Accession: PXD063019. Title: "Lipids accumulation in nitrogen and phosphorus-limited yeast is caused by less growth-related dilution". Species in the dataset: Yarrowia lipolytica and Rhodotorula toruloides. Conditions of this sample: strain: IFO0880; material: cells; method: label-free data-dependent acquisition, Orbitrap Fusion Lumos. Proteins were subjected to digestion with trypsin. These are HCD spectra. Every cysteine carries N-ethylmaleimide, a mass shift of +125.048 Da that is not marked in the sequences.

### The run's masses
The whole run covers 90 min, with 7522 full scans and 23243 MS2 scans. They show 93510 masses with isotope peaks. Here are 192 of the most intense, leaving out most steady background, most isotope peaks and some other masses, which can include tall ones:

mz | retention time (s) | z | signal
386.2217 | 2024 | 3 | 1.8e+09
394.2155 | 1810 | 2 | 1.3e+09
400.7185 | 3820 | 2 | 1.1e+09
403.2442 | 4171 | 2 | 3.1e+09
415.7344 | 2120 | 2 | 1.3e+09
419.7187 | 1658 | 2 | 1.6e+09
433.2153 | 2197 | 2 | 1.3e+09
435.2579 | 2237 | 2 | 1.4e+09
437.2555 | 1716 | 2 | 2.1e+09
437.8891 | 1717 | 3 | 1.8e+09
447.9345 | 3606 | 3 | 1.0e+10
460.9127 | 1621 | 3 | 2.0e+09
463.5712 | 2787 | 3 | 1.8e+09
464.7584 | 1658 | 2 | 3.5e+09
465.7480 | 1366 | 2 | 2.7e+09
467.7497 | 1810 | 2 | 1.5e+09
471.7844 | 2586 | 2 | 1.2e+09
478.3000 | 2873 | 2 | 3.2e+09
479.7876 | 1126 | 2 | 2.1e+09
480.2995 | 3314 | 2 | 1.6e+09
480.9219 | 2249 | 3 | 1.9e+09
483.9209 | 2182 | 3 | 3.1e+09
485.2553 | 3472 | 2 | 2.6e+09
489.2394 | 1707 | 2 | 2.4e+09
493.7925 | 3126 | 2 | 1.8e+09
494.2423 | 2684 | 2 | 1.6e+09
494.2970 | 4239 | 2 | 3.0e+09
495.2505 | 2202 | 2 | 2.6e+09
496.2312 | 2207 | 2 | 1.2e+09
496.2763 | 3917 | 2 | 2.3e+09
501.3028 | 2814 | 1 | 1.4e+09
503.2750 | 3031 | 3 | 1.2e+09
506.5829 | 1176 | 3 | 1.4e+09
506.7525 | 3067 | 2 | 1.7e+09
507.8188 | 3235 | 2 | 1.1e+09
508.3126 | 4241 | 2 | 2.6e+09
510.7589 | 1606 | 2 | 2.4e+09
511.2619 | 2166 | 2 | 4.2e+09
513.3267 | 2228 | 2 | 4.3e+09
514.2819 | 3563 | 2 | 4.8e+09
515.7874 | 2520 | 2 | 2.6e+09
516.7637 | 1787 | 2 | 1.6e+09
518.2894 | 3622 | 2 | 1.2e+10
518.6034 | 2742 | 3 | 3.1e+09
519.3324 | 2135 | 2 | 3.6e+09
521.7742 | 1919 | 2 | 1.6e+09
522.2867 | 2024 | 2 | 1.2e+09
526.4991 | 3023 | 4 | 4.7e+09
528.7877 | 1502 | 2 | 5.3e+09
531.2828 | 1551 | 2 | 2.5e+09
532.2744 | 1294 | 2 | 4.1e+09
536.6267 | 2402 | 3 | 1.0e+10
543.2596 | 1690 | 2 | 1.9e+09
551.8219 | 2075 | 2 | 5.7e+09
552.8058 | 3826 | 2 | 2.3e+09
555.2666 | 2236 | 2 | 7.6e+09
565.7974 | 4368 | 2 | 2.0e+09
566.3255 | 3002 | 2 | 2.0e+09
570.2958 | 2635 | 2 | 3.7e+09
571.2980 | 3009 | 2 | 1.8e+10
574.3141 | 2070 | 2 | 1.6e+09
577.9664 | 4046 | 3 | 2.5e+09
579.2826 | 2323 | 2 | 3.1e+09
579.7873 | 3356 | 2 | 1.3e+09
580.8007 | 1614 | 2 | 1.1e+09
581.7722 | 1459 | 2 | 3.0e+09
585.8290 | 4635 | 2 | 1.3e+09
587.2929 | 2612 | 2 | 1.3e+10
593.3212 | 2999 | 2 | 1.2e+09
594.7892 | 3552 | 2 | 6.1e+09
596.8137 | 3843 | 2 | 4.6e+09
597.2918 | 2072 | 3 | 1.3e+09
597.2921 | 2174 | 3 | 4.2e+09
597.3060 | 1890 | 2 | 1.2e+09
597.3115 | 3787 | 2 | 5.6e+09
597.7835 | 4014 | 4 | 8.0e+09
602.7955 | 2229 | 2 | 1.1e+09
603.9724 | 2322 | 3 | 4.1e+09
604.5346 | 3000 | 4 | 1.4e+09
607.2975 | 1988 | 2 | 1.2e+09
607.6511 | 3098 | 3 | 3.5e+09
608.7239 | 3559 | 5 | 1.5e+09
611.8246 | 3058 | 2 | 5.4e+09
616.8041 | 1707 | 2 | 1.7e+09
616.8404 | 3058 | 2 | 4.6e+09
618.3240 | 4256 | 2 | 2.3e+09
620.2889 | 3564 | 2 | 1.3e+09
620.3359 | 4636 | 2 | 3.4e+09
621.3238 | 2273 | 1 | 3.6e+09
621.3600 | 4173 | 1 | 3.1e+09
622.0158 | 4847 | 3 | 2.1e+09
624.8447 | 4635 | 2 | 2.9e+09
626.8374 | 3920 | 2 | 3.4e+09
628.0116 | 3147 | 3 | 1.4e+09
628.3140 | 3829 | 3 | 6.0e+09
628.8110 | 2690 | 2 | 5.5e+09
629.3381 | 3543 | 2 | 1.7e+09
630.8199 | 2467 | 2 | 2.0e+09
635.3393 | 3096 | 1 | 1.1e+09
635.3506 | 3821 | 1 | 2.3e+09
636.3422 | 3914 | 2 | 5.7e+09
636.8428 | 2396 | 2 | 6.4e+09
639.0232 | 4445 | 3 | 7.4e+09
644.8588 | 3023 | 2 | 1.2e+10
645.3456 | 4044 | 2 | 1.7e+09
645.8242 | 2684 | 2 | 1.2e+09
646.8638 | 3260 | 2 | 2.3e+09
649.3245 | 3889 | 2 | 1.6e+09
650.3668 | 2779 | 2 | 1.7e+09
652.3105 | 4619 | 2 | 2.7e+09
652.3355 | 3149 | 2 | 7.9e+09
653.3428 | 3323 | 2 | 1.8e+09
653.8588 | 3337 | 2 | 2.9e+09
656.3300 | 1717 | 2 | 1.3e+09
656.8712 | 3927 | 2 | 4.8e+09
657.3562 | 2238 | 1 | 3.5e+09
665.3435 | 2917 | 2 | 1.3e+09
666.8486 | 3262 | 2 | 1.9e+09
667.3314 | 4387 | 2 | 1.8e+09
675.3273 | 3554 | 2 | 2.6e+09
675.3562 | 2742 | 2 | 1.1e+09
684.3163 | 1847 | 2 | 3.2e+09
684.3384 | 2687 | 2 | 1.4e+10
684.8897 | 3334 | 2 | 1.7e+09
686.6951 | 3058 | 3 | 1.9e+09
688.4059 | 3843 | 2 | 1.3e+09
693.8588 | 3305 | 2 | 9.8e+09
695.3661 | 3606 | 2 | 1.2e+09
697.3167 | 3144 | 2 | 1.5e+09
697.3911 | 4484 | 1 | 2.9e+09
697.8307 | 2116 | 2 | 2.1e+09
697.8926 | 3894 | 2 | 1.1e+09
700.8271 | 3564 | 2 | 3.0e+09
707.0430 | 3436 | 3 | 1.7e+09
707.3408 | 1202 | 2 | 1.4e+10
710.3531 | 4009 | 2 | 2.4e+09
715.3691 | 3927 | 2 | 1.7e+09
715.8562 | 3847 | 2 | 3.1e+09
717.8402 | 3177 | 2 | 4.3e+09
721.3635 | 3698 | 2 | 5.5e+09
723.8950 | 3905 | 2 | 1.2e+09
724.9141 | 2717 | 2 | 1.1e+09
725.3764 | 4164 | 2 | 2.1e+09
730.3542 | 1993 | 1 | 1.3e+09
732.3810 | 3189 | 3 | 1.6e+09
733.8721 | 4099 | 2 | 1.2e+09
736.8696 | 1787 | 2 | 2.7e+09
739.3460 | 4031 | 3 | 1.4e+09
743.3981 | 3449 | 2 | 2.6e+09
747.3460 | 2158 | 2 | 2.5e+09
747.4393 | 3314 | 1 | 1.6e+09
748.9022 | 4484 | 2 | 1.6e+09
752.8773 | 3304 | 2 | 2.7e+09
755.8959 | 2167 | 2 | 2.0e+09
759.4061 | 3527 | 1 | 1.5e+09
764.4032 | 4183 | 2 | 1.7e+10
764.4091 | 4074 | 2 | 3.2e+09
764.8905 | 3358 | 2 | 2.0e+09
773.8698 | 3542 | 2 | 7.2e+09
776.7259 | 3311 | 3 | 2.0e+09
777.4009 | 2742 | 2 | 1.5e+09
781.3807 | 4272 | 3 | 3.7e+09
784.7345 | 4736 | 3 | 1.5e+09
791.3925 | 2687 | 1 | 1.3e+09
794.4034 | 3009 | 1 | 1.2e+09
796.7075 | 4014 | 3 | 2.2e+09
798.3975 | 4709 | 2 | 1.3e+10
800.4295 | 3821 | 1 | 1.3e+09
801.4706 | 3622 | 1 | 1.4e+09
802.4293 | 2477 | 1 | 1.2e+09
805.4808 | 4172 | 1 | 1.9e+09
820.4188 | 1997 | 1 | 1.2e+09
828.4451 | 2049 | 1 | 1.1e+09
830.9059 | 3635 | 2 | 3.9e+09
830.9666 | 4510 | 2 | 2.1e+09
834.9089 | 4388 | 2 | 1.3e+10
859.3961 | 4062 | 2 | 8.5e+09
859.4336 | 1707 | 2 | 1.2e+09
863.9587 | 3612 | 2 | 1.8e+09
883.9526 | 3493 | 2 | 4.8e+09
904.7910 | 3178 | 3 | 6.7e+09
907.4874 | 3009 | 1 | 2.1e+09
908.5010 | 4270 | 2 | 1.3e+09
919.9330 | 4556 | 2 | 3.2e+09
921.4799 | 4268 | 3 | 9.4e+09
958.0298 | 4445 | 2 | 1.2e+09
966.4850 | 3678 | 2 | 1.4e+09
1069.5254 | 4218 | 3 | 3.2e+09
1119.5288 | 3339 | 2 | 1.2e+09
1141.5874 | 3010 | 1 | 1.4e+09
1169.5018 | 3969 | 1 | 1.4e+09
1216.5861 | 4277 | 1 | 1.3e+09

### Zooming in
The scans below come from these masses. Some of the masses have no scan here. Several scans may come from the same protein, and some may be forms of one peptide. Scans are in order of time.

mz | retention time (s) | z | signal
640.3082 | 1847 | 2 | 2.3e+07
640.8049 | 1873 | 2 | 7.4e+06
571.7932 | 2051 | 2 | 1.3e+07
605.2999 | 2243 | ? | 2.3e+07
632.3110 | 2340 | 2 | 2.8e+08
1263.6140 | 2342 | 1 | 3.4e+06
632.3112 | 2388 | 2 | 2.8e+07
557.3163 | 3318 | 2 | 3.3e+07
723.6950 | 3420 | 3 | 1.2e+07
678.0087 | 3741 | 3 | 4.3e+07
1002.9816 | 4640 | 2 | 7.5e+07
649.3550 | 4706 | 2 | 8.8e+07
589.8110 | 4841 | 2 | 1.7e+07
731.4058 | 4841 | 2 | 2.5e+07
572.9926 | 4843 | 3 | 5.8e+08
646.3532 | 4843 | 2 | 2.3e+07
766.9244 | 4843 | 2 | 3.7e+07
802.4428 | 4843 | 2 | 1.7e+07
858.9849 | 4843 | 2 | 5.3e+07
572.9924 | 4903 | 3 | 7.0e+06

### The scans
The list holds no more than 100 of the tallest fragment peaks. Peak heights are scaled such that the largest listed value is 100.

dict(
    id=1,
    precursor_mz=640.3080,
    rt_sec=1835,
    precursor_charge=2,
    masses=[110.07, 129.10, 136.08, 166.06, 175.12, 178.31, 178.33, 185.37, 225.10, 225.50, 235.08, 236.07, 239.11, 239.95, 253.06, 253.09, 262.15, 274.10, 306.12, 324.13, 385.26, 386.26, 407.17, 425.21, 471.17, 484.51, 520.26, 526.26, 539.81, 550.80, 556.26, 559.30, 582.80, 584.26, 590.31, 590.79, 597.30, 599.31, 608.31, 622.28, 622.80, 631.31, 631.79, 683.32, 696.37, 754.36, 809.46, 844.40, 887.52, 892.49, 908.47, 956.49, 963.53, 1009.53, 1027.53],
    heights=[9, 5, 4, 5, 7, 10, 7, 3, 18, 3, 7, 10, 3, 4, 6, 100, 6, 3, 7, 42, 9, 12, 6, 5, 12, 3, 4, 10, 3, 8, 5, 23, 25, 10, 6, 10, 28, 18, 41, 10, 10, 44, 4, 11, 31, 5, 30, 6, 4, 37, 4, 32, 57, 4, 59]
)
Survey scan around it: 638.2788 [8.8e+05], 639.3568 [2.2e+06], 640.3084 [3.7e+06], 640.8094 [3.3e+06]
Possible sequences:
* DHAM(+15.99)LVATYSR (99%)
Peak identities: 110.07 immonium H | 136.08 immonium Y | 175.12 y1 | 225.10 a2 | 235.08 b2-H2O | 253.09 b2 | 262.15 y2 | 306.12 b3-H2O | 324.13 b3 | 407.17 b4-CH4SO | 425.21 y3 | 471.17 b4 | 526.26 y4 | 550.80 y10-CH4SO^2 | 582.80 y10^2 | 584.26 b5 | 597.30 y5 | 608.31 p-CH4SO^2 | 631.31 p-H2O^2 | 631.79 p-NH3^2 | 683.32 b6 | 696.37 y6 | 754.36 b7 | 809.46 y7 | 892.49 y8-CH4SO | 956.49 y8 | 963.53 y9-CH4SO | 1009.53 y9-H2O | 1027.53 y9

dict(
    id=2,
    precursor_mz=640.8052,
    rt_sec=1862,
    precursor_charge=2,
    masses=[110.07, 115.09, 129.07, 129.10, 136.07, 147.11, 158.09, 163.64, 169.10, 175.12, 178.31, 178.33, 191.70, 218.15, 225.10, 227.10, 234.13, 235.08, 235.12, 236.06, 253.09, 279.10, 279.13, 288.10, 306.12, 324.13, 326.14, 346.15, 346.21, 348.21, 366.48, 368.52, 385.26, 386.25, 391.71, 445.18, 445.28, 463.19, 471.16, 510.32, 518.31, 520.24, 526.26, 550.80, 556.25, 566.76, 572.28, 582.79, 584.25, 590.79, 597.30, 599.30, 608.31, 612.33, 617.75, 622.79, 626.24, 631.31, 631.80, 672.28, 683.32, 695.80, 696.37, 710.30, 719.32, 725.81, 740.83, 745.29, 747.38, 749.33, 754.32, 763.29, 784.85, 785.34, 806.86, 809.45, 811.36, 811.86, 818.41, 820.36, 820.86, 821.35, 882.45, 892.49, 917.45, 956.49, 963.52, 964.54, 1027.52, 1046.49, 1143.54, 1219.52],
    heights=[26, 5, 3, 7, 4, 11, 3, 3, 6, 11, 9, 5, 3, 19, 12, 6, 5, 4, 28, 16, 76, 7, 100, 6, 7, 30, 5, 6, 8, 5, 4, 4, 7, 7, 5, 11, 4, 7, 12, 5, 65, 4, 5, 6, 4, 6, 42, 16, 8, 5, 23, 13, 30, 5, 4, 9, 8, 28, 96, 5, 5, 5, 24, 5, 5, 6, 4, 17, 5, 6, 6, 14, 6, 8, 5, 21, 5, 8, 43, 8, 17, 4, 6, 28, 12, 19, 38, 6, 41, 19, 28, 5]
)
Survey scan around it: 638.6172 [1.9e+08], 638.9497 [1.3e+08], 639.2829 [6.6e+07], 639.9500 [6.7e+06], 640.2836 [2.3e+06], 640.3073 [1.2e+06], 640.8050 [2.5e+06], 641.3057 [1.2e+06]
Possible sequences:
* DHAM(+15.99)LVATYSR as its M+1 isotope (90%)
Peak identities: 110.07 immonium H | 136.07 immonium Y | 158.09 y1-NH3 | 175.12 y1 | 225.10 a2 | 235.08 b2-H2O | 253.09 b2 | 306.12 b3-H2O | 324.13 b3 | 471.16 b4 | 526.26 y4 | 550.80 y10-CH4SO^2 | 556.25 a5 | 582.79 y10^2 | 584.25 b5 | 597.30 y5 | 608.31 p-CH4SO^2 | 631.31 p-H2O^2 | 631.80 p-NH3^2 | 683.32 b6 | 696.37 y6 | 809.45 y7 | 892.49 y8-CH4SO | 956.49 y8 | 963.52 y9-CH4SO | 1027.52 y9

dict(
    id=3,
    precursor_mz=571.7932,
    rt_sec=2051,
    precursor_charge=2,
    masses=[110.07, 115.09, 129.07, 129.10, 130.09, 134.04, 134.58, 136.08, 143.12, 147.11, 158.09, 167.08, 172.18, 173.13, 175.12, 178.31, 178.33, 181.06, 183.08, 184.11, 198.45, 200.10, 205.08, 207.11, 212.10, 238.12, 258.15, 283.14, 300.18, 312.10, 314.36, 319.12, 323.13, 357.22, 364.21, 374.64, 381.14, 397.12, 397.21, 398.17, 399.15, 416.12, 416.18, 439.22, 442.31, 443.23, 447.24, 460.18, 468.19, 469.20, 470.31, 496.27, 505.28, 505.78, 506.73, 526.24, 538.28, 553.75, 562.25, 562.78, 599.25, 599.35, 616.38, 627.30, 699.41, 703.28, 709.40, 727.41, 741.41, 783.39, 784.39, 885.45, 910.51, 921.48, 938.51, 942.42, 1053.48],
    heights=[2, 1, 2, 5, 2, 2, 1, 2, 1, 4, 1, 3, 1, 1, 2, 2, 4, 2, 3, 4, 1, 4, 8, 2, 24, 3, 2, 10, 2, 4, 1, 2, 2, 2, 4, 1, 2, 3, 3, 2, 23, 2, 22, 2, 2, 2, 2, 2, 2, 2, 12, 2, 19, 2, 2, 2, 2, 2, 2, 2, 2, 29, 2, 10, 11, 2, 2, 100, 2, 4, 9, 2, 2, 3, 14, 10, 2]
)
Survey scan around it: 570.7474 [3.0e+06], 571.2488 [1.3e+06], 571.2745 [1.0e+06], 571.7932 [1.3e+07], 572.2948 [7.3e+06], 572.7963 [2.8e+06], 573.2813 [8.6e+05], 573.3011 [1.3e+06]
Possible sequences:
* RISIEQPNAD (99%)
Peak identities: 134.04 y1 | 184.11 int(PN-CO) | 205.08 y2 | 212.10 int(PN) | 283.14 int(PNA) | 300.18 b5^2 | 319.12 y3 | 357.22 b3 | 364.21 b6^2 | 398.17 y4-H2O | 399.15 y4-NH3 | 416.18 y4 | 442.31 a4 | 470.31 b4 | 496.27 b9-H2O^2 | 505.28 b9^2 | 599.35 b5 | 699.41 a6 | 709.40 b6-H2O | 727.41 b6 | 910.51 a8 | 921.48 b8-NH3 | 938.51 b8

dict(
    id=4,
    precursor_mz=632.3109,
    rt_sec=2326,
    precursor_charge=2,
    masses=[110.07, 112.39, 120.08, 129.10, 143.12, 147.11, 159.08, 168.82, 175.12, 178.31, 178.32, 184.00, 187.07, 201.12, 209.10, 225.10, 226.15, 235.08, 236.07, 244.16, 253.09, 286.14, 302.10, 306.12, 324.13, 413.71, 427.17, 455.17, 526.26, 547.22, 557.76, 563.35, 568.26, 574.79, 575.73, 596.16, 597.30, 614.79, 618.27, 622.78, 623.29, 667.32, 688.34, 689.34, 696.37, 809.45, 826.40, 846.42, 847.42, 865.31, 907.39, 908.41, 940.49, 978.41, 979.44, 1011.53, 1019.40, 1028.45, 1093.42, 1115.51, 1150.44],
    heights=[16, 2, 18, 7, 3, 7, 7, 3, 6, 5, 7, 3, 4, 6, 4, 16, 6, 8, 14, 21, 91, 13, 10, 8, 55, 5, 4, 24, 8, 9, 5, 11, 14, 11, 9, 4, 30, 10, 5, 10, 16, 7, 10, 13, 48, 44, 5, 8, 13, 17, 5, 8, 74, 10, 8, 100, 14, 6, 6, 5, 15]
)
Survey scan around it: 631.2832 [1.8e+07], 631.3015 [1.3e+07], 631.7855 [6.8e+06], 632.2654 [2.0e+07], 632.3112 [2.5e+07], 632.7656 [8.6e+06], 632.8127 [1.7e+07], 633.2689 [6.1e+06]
Against scan 1, the neutral mass is about 15.99 Da lighter. Shared peaks include that scan's b2, b3, y1, y4, y5, y6 and y7. Shifted by that mass: that scan's b4 to 455.17, b5 to 568.26, b6 to 667.32, y8 to 940.49, y9 to 1011.53.
Possible sequences:
* DHAMLVATYSR (99%)
Peak identities: 110.07 immonium H | 175.12 y1 | 209.10 int(HA) | 225.10 a2 | 235.08 b2-H2O | 253.09 b2 | 306.12 b3-H2O | 324.13 b3 | 455.17 b4 | 526.26 y4 | 568.26 b5 | 574.79 y10^2 | 597.30 y5 | 667.32 b6 | 696.37 y6 | 809.45 y7 | 940.49 y8 | 1011.53 y9

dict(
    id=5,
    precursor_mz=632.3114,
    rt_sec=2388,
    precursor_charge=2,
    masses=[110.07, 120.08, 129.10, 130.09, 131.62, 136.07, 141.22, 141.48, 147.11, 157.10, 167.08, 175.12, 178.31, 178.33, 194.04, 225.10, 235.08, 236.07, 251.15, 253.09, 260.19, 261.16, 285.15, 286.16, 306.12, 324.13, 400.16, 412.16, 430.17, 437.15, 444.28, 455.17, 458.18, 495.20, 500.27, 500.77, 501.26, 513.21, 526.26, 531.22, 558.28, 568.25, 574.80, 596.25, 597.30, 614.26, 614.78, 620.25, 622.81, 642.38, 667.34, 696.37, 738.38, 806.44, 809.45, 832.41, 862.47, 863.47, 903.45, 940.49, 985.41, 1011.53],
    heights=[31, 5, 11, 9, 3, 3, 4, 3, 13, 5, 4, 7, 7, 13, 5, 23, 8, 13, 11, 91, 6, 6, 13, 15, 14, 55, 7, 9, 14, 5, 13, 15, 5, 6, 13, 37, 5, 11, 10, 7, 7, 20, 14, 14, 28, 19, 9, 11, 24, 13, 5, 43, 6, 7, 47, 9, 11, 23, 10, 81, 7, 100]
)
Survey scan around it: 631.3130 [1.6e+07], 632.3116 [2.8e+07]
The same precursor as scan 4. Shared peaks include that scan's y1, y4, y5, y6, y7, y8, y9 and y10^2.
Possible sequences:
* DHAMLVATYSR (99%)
Peak identities: 110.07 immonium H | 136.07 immonium Y | 175.12 y1 | 225.10 a2 | 235.08 b2-H2O | 253.09 b2 | 306.12 b3-H2O | 324.13 b3 | 437.15 b4-H2O | 455.17 b4 | 526.26 y4 | 568.25 b5 | 574.80 y10^2 | 597.30 y5 | 696.37 y6 | 809.45 y7 | 940.49 y8 | 1011.53 y9

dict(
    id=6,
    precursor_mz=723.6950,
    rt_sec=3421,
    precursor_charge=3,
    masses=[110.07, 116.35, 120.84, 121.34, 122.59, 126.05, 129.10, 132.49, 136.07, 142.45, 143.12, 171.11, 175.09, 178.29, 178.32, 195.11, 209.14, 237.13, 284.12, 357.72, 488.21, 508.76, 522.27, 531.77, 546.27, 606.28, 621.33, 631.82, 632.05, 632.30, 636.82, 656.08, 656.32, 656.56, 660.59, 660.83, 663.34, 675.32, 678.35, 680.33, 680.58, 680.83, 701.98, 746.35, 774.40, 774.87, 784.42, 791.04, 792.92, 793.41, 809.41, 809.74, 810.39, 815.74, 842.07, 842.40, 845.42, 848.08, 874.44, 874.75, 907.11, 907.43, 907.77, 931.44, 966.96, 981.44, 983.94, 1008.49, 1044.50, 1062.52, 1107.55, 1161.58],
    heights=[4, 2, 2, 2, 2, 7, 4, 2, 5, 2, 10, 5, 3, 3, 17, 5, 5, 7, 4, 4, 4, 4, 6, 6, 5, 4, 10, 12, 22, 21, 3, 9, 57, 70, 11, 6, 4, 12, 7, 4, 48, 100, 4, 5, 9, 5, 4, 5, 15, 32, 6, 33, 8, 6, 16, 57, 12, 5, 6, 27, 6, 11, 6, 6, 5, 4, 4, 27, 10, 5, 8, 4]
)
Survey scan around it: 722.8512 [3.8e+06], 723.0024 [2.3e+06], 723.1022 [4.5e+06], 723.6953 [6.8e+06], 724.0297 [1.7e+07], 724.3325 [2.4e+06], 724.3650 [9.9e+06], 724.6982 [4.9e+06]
Possible sequences:
* HVADVVGPEGTVYAVEFSHR (99%)
Peak identities: 110.07 immonium H | 136.07 immonium Y | 209.14 a2 | 237.13 b2 | 522.27 b5 | 531.77 b11^2 | 546.27 y4 | 621.33 b6 | 675.32 y5 | 678.35 b7 | 746.35 y13^2 | 774.40 y6 | 774.87 y14^2 | 845.42 y7 | 966.96 y18^2 | 1008.49 y8 | 1044.50 b11-H2O | 1062.52 b11 | 1107.55 y9 | 1161.58 b12

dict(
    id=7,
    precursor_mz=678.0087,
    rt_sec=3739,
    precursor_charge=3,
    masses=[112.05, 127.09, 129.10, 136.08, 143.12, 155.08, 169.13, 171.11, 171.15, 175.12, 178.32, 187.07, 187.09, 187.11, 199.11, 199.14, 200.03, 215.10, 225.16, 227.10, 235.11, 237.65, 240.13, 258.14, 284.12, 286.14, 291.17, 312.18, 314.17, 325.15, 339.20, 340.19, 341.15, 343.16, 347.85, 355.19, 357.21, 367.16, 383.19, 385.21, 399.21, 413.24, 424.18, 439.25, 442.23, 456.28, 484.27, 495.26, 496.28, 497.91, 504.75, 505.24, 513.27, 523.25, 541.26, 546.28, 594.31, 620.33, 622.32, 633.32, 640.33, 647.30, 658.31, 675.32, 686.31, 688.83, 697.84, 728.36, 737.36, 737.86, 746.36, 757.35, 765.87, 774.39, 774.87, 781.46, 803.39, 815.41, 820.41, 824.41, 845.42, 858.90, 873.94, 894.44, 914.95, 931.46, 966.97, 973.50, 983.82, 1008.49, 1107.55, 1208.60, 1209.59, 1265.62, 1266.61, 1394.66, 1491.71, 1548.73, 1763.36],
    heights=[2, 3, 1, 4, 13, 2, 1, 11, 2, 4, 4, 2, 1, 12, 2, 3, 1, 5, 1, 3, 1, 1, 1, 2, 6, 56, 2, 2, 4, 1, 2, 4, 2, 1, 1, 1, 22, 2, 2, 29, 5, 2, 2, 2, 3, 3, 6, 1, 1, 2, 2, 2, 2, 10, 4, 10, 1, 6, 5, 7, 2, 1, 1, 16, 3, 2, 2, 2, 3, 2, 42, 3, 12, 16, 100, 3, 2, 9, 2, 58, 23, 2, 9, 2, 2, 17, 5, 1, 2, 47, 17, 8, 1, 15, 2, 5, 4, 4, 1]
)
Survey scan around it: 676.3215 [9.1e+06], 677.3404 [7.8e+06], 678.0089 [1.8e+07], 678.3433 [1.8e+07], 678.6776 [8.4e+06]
Compared with scan 6, the neutral mass is about 137.06 Da lighter. Recurring here: that scan's y5, y6, y7, y8, y9, y13^2, y14^2 and y18^2. Shifted by that mass: that scan's b5 to 385.21 (b4 here), b6 to 484.27 (b5 here).
Possible sequences:
* VADVVGPEGTVYAVEFSHR (99%)
Peak identities: 127.09 int(GP-CO) | 136.08 immonium Y | 143.12 a2 | 155.08 int(GP) | 171.11 b2 | 171.15 int(VV-CO) | 175.12 y1 | 187.07 int(AD) | 187.11 int(DV-CO) | 199.11 int(PE-CO) | 199.14 int(VV) | 215.10 int(DV) | 227.10 int(PE) | 235.11 int(YA) | 258.14 a3 | 284.12 int(GPE) | 286.14 b3 | 312.18 y2 | 314.17 int(DVV) | 341.15 int(GPEG) | 357.21 a4 | 383.19 int(VGPE) | 385.21 b4 | 399.21 y3 | 456.28 a5 | 484.27 b5 | 504.75 y8^2 | 546.28 y4 | 633.32 y11^2 | 675.32 y5 | 688.83 y12-H2O^2 | 697.84 y12^2 | 737.36 y13-H2O^2 | 737.86 y13-NH3^2 | 746.36 y13^2 | 765.87 y14-H2O^2 | 774.39 y6 | 774.87 y14^2 | 815.41 y15-H2O^2 | 824.41 b9 | 845.42 y7 | 873.94 y16^2 | 931.46 y17^2 | 966.97 y18^2 | 1008.49 y8 | 1107.55 y9 | 1208.60 y10 | 1265.62 y11 | 1394.66 y12 | 1491.71 y13 | 1548.73 y14

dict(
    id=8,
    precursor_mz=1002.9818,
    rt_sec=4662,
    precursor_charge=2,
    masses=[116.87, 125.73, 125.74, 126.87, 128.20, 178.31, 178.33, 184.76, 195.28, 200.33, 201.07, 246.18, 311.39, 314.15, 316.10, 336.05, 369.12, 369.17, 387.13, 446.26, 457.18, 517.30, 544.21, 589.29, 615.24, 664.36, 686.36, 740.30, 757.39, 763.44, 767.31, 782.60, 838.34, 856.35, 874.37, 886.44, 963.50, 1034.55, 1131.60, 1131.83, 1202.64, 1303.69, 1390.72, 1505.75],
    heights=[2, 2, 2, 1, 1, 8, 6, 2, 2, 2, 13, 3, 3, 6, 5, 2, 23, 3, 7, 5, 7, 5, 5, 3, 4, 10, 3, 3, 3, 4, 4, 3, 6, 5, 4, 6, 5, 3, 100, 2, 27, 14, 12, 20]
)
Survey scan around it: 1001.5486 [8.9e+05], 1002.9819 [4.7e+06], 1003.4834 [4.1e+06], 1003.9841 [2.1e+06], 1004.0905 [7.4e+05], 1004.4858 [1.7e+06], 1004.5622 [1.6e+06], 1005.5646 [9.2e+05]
Possible sequences:
* ASCIDSTAPAEAVFAAEVK (99%)
Peak identities: 246.18 y2 | 316.10 int(SC) | 369.12 b3-H2O | 369.17 int(APAE) | 387.13 b3 | 446.26 y4 | 457.18 int(CID) | 517.30 y5 | 544.21 int(SCID) | 615.24 b5 | 664.36 y6 | 763.44 y7 | 856.35 b8-H2O | 874.37 b8 | 963.50 y9 | 1034.55 y10 | 1131.60 y11 | 1202.64 y12 | 1303.69 y13 | 1390.72 y14 | 1505.75 y15

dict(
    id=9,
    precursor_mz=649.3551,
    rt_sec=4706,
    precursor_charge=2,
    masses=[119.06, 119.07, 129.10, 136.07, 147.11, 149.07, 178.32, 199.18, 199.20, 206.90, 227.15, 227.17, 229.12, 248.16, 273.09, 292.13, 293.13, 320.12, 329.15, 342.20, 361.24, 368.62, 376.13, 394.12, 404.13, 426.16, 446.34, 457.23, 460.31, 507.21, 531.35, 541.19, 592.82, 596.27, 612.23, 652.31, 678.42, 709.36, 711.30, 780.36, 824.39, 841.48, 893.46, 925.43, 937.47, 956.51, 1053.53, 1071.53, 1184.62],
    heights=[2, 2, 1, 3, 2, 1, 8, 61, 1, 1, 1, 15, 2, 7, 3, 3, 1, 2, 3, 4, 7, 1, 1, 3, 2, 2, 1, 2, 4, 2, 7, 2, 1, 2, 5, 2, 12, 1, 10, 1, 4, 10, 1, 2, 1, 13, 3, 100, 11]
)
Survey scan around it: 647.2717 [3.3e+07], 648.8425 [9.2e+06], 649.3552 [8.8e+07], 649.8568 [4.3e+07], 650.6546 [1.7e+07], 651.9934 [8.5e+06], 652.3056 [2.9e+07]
Possible sequences:
* LIDDYFAVITK (99%)
Peak identities: 129.10 y1-H2O | 136.07 immonium Y | 147.11 y1 | 199.18 a2 | 227.17 b2 | 229.12 int(ID) | 248.16 y2 | 342.20 b3 | 361.24 y3 | 394.12 int(DDY) | 426.16 int(DYF) | 457.23 b4 | 460.31 y4 | 507.21 int(IDDY) | 531.35 y5 | 541.19 int(DDYF) | 592.82 y10^2 | 678.42 y6 | 841.48 y7 | 937.47 b8 | 956.51 y8 | 1053.53 y9-H2O | 1071.53 y9 | 1184.62 y10

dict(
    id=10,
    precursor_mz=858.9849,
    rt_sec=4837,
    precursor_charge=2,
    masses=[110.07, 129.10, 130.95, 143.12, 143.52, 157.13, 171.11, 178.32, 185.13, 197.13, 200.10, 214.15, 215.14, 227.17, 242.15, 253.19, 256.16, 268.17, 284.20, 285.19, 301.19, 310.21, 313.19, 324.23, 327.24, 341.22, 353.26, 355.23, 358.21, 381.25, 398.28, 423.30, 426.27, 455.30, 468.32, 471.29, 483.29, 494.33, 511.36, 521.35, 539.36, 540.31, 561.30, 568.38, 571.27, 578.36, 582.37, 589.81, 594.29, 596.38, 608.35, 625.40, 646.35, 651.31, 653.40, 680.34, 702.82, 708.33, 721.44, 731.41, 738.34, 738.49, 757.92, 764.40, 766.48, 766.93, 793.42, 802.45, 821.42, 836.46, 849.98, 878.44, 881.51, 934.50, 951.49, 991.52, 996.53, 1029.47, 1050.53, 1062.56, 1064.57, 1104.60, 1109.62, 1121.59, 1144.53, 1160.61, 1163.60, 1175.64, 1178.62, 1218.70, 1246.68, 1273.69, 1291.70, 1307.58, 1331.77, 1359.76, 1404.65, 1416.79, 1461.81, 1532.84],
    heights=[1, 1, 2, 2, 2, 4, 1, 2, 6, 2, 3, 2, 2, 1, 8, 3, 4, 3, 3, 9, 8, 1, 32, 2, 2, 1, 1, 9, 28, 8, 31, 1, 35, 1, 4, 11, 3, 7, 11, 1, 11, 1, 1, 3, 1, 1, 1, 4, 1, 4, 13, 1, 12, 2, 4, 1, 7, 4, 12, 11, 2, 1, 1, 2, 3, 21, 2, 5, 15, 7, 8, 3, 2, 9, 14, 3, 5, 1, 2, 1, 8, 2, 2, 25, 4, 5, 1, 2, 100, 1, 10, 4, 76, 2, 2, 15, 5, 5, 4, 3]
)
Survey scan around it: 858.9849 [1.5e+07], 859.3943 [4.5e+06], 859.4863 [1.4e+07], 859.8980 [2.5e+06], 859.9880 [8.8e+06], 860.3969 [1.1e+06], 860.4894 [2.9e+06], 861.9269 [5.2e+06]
Possible sequences:
* LAAGILGGLDDIHIGPGK (99%)
Peak identities: 110.07 immonium H | 129.10 y1-H2O | 143.12 int(GI-CO) | 157.13 a2 | 171.11 int(GI) | 185.13 b2 | 200.10 int(AAG) | 227.17 int(IL) | 242.15 int(AGI) | 256.16 b3 | 268.17 int(IGP) | 284.20 int(GIL) | 285.19 a4 | 301.19 y3 | 313.19 b4 | 341.22 int(GILG) | 355.23 int(AGIL) | 358.21 y4 | 398.28 a5 | 426.27 b5 | 471.29 y5 | 511.36 a6 | 521.35 b6-H2O | 539.36 b6 | 561.30 y11^2 | 568.38 a7 | 578.36 b7-H2O | 589.81 y12^2 | 596.38 b7 | 608.35 y6 | 646.35 y13^2 | 653.40 b8 | 721.44 y7 | 731.41 y15^2 | 738.49 a9 | 757.92 y16-H2O^2 | 766.48 b9 | 766.93 y16^2 | 802.45 y17^2 | 836.46 y8 | 849.98 p-H2O^2 | 881.51 b10 | 951.49 y9 | 996.53 b11 | 1064.57 y10 | 1109.62 b12 | 1121.59 y11 | 1160.61 y12-H2O | 1178.62 y12 | 1246.68 b13 | 1273.69 y13-H2O | 1291.70 y13 | 1331.77 a14 | 1359.76 b14 | 1416.79 b15 | 1461.81 y15 | 1532.84 y16

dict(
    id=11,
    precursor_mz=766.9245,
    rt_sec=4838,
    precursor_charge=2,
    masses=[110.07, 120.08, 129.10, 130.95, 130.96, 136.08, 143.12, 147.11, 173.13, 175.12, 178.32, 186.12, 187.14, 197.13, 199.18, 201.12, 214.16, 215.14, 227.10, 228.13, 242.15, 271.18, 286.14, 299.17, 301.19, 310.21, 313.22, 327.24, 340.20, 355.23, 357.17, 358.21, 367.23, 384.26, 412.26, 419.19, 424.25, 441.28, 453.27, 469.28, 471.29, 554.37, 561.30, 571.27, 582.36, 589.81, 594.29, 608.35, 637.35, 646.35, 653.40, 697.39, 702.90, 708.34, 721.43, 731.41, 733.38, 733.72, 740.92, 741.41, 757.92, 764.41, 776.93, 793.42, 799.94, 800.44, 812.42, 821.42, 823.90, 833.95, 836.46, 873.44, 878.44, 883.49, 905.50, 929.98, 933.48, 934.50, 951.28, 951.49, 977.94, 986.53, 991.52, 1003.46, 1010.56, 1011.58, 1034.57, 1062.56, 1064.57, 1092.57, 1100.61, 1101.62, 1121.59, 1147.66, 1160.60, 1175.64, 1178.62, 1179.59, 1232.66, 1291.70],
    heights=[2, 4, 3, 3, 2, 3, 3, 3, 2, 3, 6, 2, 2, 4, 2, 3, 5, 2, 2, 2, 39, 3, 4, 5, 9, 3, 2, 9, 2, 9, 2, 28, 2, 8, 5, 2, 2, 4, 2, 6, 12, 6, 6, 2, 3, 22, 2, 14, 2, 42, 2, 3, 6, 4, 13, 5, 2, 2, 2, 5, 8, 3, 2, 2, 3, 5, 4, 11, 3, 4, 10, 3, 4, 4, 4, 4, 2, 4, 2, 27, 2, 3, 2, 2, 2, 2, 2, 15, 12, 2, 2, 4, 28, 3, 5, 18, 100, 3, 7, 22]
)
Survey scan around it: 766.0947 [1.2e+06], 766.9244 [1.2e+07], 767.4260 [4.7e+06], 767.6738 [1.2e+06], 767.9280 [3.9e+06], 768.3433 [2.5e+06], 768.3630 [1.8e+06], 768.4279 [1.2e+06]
Compared with scan 10, the neutral mass is about 184.12 Da lighter. The two peak together, so the shorter may have broken off the longer in the ion source. Recurring here: scan 10's y10, y11, y11^2, y12, y12^2, y13, y13^2 and y15^2. Shifted by that mass: scan 10's b5 to 242.15 (b3 here), b6 to 355.23 (b4 here), b7 to 412.26 (b5 here), b8 to 469.28 (b6 here), b9 to 582.36 (b7 here).
Possible sequences:
* AGILGGLDDIHIGPGK (99%)
Peak identities: 110.07 immonium H | 129.10 y1-H2O | 147.11 y1 | 186.12 y2-H2O | 214.16 a3 | 228.13 int(LGG) | 242.15 b3 | 286.14 int(GLD) | 301.19 y3 | 327.24 a4 | 340.20 y4-H2O | 355.23 b4 | 358.21 y4 | 384.26 a5 | 412.26 b5 | 441.28 a6 | 469.28 b6 | 471.29 y5 | 554.37 a7 | 561.30 y11^2 | 582.36 b7 | 589.81 y12^2 | 608.35 y6 | 637.35 y13-H2O^2 | 646.35 y13^2 | 697.39 b8 | 702.90 y14^2 | 721.43 y7 | 731.41 y15^2 | 757.92 p-H2O^2 | 812.42 b9 | 836.46 y8 | 933.48 y9-H2O | 951.49 y9 | 1034.57 a11 | 1062.56 b11 | 1064.57 y10 | 1121.59 y11 | 1160.60 y12-H2O | 1175.64 b12 | 1178.62 y12 | 1232.66 b13 | 1291.70 y13

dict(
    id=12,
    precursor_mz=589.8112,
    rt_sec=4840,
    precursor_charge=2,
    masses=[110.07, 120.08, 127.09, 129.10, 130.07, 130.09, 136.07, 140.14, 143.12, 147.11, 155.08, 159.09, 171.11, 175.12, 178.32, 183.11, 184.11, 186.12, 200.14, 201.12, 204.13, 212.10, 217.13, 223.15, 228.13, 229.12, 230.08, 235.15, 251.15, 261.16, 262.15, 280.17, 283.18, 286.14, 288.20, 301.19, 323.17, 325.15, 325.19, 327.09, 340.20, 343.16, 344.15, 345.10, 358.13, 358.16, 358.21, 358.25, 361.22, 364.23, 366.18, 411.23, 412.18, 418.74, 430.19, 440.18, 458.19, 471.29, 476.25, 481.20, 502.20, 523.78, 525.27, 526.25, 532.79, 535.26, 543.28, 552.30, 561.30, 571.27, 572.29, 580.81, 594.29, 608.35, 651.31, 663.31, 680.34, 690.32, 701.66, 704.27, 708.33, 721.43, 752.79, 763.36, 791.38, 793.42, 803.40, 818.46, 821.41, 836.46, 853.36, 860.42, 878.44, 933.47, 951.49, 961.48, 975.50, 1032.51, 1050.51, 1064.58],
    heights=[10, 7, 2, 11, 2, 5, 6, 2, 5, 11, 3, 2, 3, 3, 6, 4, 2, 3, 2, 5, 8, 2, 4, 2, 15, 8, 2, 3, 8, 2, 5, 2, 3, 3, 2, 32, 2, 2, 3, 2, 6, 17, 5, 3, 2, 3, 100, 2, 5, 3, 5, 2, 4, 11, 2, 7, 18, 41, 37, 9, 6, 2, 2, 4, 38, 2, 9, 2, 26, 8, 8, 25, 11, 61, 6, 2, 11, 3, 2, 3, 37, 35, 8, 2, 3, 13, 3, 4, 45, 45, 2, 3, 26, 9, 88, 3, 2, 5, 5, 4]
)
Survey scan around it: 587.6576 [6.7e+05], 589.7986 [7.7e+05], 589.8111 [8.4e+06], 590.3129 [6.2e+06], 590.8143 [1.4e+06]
Against scan 11, the neutral mass is about 354.23 Da lighter. The peaks in common include scan 11's y4, y5, y6, y7, y8, y9, y10 and y11^2. Shifted by that mass: that scan's b7 to 228.13 (b3 here), b8 to 343.16 (b4 here), b9 to 458.19 (b5 here), b11 to 708.33 (b7 here), b12 to 821.41 (b8 here).
Possible sequences:
* GGLDDIHIGPGK (99%)
Peak identities: 110.07 immonium H | 127.09 int(GP-CO) | 129.10 y1-H2O | 130.09 y1-NH3 | 143.12 int(GL-CO) | 147.11 y1 | 155.08 int(GP) | 171.11 int(GL) | 186.12 y2-H2O | 200.14 a3 | 201.12 int(LD-CO) | 204.13 y2 | 212.10 int(GPG) | 223.15 int(IH-CO) | 228.13 b3 | 229.12 int(LD) | 251.15 int(IH) | 283.18 y3-H2O | 286.14 int(GLD) | 301.19 y3 | 325.15 b4-H2O | 325.19 int(IGPG) | 340.20 y4-H2O | 343.16 b4 | 344.15 int(LDD) | 358.21 y4 | 361.22 y7^2 | 364.23 int(IHI) | 366.18 int(DIH) | 418.74 y8^2 | 430.19 a5 | 440.18 b5-H2O | 458.19 b5 | 471.29 y5 | 476.25 y9^2 | 481.20 int(DDIH) | 523.78 y10-H2O^2 | 532.79 y10^2 | 543.28 a6 | 561.30 y11^2 | 571.27 b6 | 580.81 p-H2O^2 | 608.35 y6 | 680.34 a7 | 690.32 b7-H2O | 708.33 b7 | 721.43 y7 | 793.42 a8 | 803.40 b8-H2O | 818.46 y8-H2O | 821.41 b8 | 836.46 y8 | 860.42 b9-H2O | 878.44 b9 | 933.47 y9-H2O | 951.49 y9 | 1032.51 b11 | 1064.58 y10

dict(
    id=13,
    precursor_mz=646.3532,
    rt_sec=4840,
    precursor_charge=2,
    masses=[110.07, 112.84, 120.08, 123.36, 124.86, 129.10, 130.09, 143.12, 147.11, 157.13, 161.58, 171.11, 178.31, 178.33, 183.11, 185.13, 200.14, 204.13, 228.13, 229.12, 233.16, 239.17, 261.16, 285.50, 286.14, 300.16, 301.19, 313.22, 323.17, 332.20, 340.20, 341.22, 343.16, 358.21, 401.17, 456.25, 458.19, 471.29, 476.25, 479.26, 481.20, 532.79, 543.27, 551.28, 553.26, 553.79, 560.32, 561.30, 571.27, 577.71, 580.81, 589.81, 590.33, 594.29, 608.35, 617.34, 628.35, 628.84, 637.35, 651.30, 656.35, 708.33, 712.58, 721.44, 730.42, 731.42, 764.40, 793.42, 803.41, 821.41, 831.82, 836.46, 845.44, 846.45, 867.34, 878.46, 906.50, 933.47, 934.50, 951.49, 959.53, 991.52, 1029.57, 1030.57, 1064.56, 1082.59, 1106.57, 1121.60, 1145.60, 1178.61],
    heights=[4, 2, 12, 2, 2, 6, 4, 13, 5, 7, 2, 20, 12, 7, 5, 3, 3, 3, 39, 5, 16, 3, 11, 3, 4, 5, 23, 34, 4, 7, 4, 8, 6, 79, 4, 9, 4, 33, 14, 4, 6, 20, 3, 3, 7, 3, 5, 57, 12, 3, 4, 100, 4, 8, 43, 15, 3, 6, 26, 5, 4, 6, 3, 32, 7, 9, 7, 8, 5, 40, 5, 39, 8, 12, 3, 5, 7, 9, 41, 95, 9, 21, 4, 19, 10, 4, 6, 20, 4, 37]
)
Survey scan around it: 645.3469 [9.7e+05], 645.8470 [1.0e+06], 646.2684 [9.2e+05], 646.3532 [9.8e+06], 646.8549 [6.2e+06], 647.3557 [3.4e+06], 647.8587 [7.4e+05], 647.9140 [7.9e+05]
Against scan 12, this peptide measures about 113.08 Da heavier. Recurring here: that scan's y6, y7, y8, y9, y9^2, y10, y10^2 and y11^2. Shifted by that mass: that scan's b3 to 341.22 (b4 here), b4 to 456.25 (b5 here), b5 to 571.27 (b6 here), b7 to 821.41 (b8 here), b8 to 934.50 (b9 here).
Possible sequences:
* LGGLDDIHIGPGK (99%)
Peak identities: 110.07 immonium H | 129.10 y1-H2O | 130.09 y1-NH3 | 143.12 a2 | 147.11 y1 | 171.11 b2 | 200.14 a3 | 204.13 y2 | 228.13 b3 | 229.12 int(LD) | 286.14 int(GLD) | 301.19 y3 | 313.22 a4 | 340.20 y4-H2O | 341.22 b4 | 343.16 int(GGLD) | 358.21 y4 | 401.17 int(GLDD) | 456.25 b5 | 471.29 y5 | 476.25 y9^2 | 479.26 int(DIHI) | 532.79 y10^2 | 543.27 a6 | 553.26 b6-H2O | 561.30 y11^2 | 571.27 b6 | 580.81 y12-H2O^2 | 589.81 y12^2 | 608.35 y6 | 637.35 p-H2O^2 | 721.44 y7 | 793.42 a8 | 803.41 b8-H2O | 821.41 b8 | 836.46 y8 | 906.50 a9 | 933.47 y9-H2O | 934.50 b9 | 951.49 y9 | 991.52 b10 | 1064.56 y10 | 1121.60 y11 | 1145.60 b12 | 1178.61 y12

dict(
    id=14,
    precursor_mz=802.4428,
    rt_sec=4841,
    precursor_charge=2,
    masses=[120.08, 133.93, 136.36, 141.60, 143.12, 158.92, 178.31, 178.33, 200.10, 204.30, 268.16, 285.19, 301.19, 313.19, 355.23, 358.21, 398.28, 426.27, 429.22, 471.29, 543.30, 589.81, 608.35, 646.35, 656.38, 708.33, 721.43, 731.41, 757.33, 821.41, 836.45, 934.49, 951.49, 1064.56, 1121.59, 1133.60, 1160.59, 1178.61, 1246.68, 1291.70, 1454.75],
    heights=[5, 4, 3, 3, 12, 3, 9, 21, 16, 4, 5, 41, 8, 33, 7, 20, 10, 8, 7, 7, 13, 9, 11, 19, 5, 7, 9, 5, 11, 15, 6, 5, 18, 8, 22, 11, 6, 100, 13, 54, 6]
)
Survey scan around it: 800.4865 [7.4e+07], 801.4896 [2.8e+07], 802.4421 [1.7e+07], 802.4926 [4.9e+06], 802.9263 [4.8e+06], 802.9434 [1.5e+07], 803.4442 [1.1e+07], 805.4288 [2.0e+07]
Against scan 11, this peptide measures about 71.04 Da heavier. The two peak together, so the shorter may have broken off the longer in the ion source. Recurring here: scan 11's y9, y10, y11, y12, y12^2, y13, y13^2 and y15^2. Shifted by that mass: that scan's b3 to 313.19 (b4 here), b4 to 426.27 (b5 here), b11 to 1133.60 (b12 here), b12 to 1246.68 (b13 here).
Possible sequences:
* AAGILGGLDDIHIGPGK (99%)
Peak identities: 200.10 b3 | 268.16 int(IGP) | 285.19 a4 | 301.19 y3 | 313.19 b4 | 355.23 int(AGIL) | 358.21 y4 | 398.28 a5 | 426.27 b5 | 471.29 y5 | 589.81 y12^2 | 608.35 y6 | 646.35 y13^2 | 721.43 y7 | 731.41 y15^2 | 836.45 y8 | 951.49 y9 | 1064.56 y10 | 1121.59 y11 | 1133.60 b12 | 1160.59 y12-H2O | 1178.61 y12 | 1246.68 b13 | 1291.70 y13

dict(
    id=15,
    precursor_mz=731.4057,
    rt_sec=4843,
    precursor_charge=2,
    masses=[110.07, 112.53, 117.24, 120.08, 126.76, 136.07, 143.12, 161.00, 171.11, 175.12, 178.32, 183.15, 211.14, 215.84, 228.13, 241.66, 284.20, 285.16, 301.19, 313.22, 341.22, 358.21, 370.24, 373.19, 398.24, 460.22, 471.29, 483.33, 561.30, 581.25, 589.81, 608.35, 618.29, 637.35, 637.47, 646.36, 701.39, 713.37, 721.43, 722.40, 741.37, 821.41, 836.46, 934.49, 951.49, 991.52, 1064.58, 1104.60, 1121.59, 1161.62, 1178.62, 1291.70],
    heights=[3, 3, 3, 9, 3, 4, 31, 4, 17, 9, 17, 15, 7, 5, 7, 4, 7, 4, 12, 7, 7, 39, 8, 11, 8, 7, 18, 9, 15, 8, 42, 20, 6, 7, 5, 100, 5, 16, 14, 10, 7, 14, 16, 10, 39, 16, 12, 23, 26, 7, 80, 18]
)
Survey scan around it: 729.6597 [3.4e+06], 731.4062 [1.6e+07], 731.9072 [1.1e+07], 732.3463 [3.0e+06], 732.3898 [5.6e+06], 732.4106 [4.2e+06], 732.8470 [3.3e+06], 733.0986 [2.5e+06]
Compared with scan 11, the neutral mass is about 71.04 Da lighter. Recurring here: scan 11's y9, y10, y11, y11^2, y12, y12^2, y13 and y13^2. Shifted by that mass: scan 11's b3 to 171.11 (b2 here), b4 to 284.20 (b3 here), b5 to 341.22 (b4 here), b6 to 398.24 (b5 here), b9 to 741.37 (b8 here).
Possible sequences:
* GILGGLDDIHIGPGK (99%)
Peak identities: 110.07 immonium H | 143.12 a2 | 171.11 b2 | 228.13 int(LGG) | 284.20 b3 | 301.19 y3 | 313.22 a4 | 341.22 b4 | 358.21 y4 | 370.24 a5 | 398.24 b5 | 471.29 y5 | 561.30 y11^2 | 589.81 y12^2 | 608.35 y6 | 637.35 y13-H2O^2 | 646.36 y13^2 | 721.43 y7 | 722.40 p-H2O^2 | 741.37 b8 | 836.46 y8 | 951.49 y9 | 991.52 b10 | 1064.58 y10 | 1104.60 b11 | 1121.59 y11 | 1161.62 b12 | 1178.62 y12 | 1291.70 y13

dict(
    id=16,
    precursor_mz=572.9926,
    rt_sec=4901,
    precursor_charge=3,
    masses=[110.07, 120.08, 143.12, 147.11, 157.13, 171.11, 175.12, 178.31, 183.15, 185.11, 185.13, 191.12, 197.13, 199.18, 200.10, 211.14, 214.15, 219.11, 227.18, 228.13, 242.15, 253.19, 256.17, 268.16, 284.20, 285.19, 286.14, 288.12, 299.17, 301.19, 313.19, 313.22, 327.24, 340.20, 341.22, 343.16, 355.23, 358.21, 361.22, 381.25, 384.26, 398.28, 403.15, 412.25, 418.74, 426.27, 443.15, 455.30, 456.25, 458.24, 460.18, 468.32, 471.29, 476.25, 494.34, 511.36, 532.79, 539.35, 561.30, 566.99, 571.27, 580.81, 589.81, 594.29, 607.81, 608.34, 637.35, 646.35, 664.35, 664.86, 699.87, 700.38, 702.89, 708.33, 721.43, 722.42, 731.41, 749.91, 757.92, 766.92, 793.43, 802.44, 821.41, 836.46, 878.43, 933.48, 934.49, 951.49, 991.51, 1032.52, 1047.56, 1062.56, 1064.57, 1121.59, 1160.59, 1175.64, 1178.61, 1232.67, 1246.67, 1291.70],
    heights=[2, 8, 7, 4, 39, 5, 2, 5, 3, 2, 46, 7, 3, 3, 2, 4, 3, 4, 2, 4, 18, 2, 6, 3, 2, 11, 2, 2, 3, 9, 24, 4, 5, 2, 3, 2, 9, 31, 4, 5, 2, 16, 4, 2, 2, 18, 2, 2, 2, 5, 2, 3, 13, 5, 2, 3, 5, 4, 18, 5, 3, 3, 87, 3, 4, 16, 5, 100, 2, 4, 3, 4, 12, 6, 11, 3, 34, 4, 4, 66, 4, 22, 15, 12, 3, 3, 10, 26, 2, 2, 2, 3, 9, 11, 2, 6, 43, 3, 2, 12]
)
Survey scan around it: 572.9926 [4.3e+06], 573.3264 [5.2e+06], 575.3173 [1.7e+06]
The same neutral mass as scan 10, at another charge. The peaks in common include that scan's y11^2, y12, y12^2, y13, y13^2, y15^2, y16^2 and y17^2.
Possible sequences:
* LAAGILGGLDDIHIGPGK (99%)
Peak identities: 110.07 immonium H | 143.12 int(GI-CO) | 147.11 y1 | 157.13 a2 | 171.11 int(GI) | 185.13 b2 | 199.18 int(IL-CO) | 200.10 int(AAG) | 227.18 int(IL) | 228.13 int(LGG) | 242.15 int(AGI) | 256.17 b3 | 268.16 int(IGP) | 284.20 int(GIL) | 285.19 a4 | 286.14 int(GLD) | 301.19 y3 | 313.19 b4 | 340.20 y4-H2O | 341.22 int(GILG) | 343.16 int(GGLD) | 355.23 int(AGIL) | 358.21 y4 | 361.22 y7^2 | 398.28 a5 | 418.74 y8^2 | 426.27 b5 | 471.29 y5 | 476.25 y9^2 | 511.36 a6 | 532.79 y10^2 | 539.35 b6 | 561.30 y11^2 | 566.99 p-H2O^3 | 580.81 y12-H2O^2 | 589.81 y12^2 | 637.35 y13-H2O^2 | 646.35 y13^2 | 702.89 y14^2 | 721.43 y7 | 731.41 y15^2 | 757.92 y16-H2O^2 | 766.92 y16^2 | 793.43 y17-H2O^2 | 802.44 y17^2 | 836.46 y8 | 933.48 y9-H2O | 951.49 y9 | 1064.57 y10 | 1121.59 y11 | 1178.61 y12 | 1246.67 b13 | 1291.70 y13

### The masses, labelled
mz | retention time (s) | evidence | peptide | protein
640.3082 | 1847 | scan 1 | DHAM(+15.99)LVATYSR | rRNA 2'-O-methyltransferase fibrillarin (A0A0K3CCA4)
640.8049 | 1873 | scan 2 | DHAM(+15.99)LVATYSR as its M+1 isotope | rRNA 2'-O-methyltransferase fibrillarin (A0A0K3CCA4)
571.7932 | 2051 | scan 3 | RISIEQPNAD | rRNA 2'-O-methyltransferase fibrillarin (A0A0K3CCA4)
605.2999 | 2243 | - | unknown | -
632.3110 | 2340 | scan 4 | DHAMLVATYSR | rRNA 2'-O-methyltransferase fibrillarin (A0A0K3CCA4)
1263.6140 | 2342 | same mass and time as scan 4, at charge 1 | DHAMLVATYSR | rRNA 2'-O-methyltransferase fibrillarin (A0A0K3CCA4)
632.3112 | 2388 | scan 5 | DHAMLVATYSR | rRNA 2'-O-methyltransferase fibrillarin (A0A0K3CCA4)
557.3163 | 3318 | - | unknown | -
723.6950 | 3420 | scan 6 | HVADVVGPEGTVYAVEFSHR | rRNA 2'-O-methyltransferase fibrillarin (A0A0K3CCA4)
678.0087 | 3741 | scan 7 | VADVVGPEGTVYAVEFSHR | rRNA 2'-O-methyltransferase fibrillarin (A0A0K3CCA4)
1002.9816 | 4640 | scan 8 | ASCIDSTAPAEAVFAAEVK | rRNA 2'-O-methyltransferase fibrillarin (A0A0K3CCA4)
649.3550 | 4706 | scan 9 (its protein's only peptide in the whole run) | LIDDYFAVITK | Exocyst complex component Sec6-domain containing protein (A0A2T0AJR4) (rests on one peptide)
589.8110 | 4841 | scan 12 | GGLDDIHIGPGK | rRNA 2'-O-methyltransferase fibrillarin (A0A0K3CCA4)
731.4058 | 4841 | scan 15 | GILGGLDDIHIGPGK | rRNA 2'-O-methyltransferase fibrillarin (A0A0K3CCA4)
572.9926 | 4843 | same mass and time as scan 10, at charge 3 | LAAGILGGLDDIHIGPGK | rRNA 2'-O-methyltransferase fibrillarin (A0A0K3CCA4)
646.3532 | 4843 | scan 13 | LGGLDDIHIGPGK | rRNA 2'-O-methyltransferase fibrillarin (A0A0K3CCA4)
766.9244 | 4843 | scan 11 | AGILGGLDDIHIGPGK | rRNA 2'-O-methyltransferase fibrillarin (A0A0K3CCA4)
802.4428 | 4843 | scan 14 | AAGILGGLDDIHIGPGK | rRNA 2'-O-methyltransferase fibrillarin (A0A0K3CCA4)
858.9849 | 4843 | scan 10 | LAAGILGGLDDIHIGPGK | rRNA 2'-O-methyltransferase fibrillarin (A0A0K3CCA4)
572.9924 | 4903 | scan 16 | LAAGILGGLDDIHIGPGK | rRNA 2'-O-methyltransferase fibrillarin (A0A0K3CCA4)

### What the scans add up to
- Scans 1, 2, 3, 4, 5, 6, 7, 8, 10, 11, 12, 13, 14, 15 and 16: 11 peptides of rRNA 2'-O-methyltransferase fibrillarin (FGENESH: predicted gene_4.175, A0A0K3CCA4). These scans cover residues 131-140, 160-177, 192-211, 282-300 and 321-331 of its 335 residues.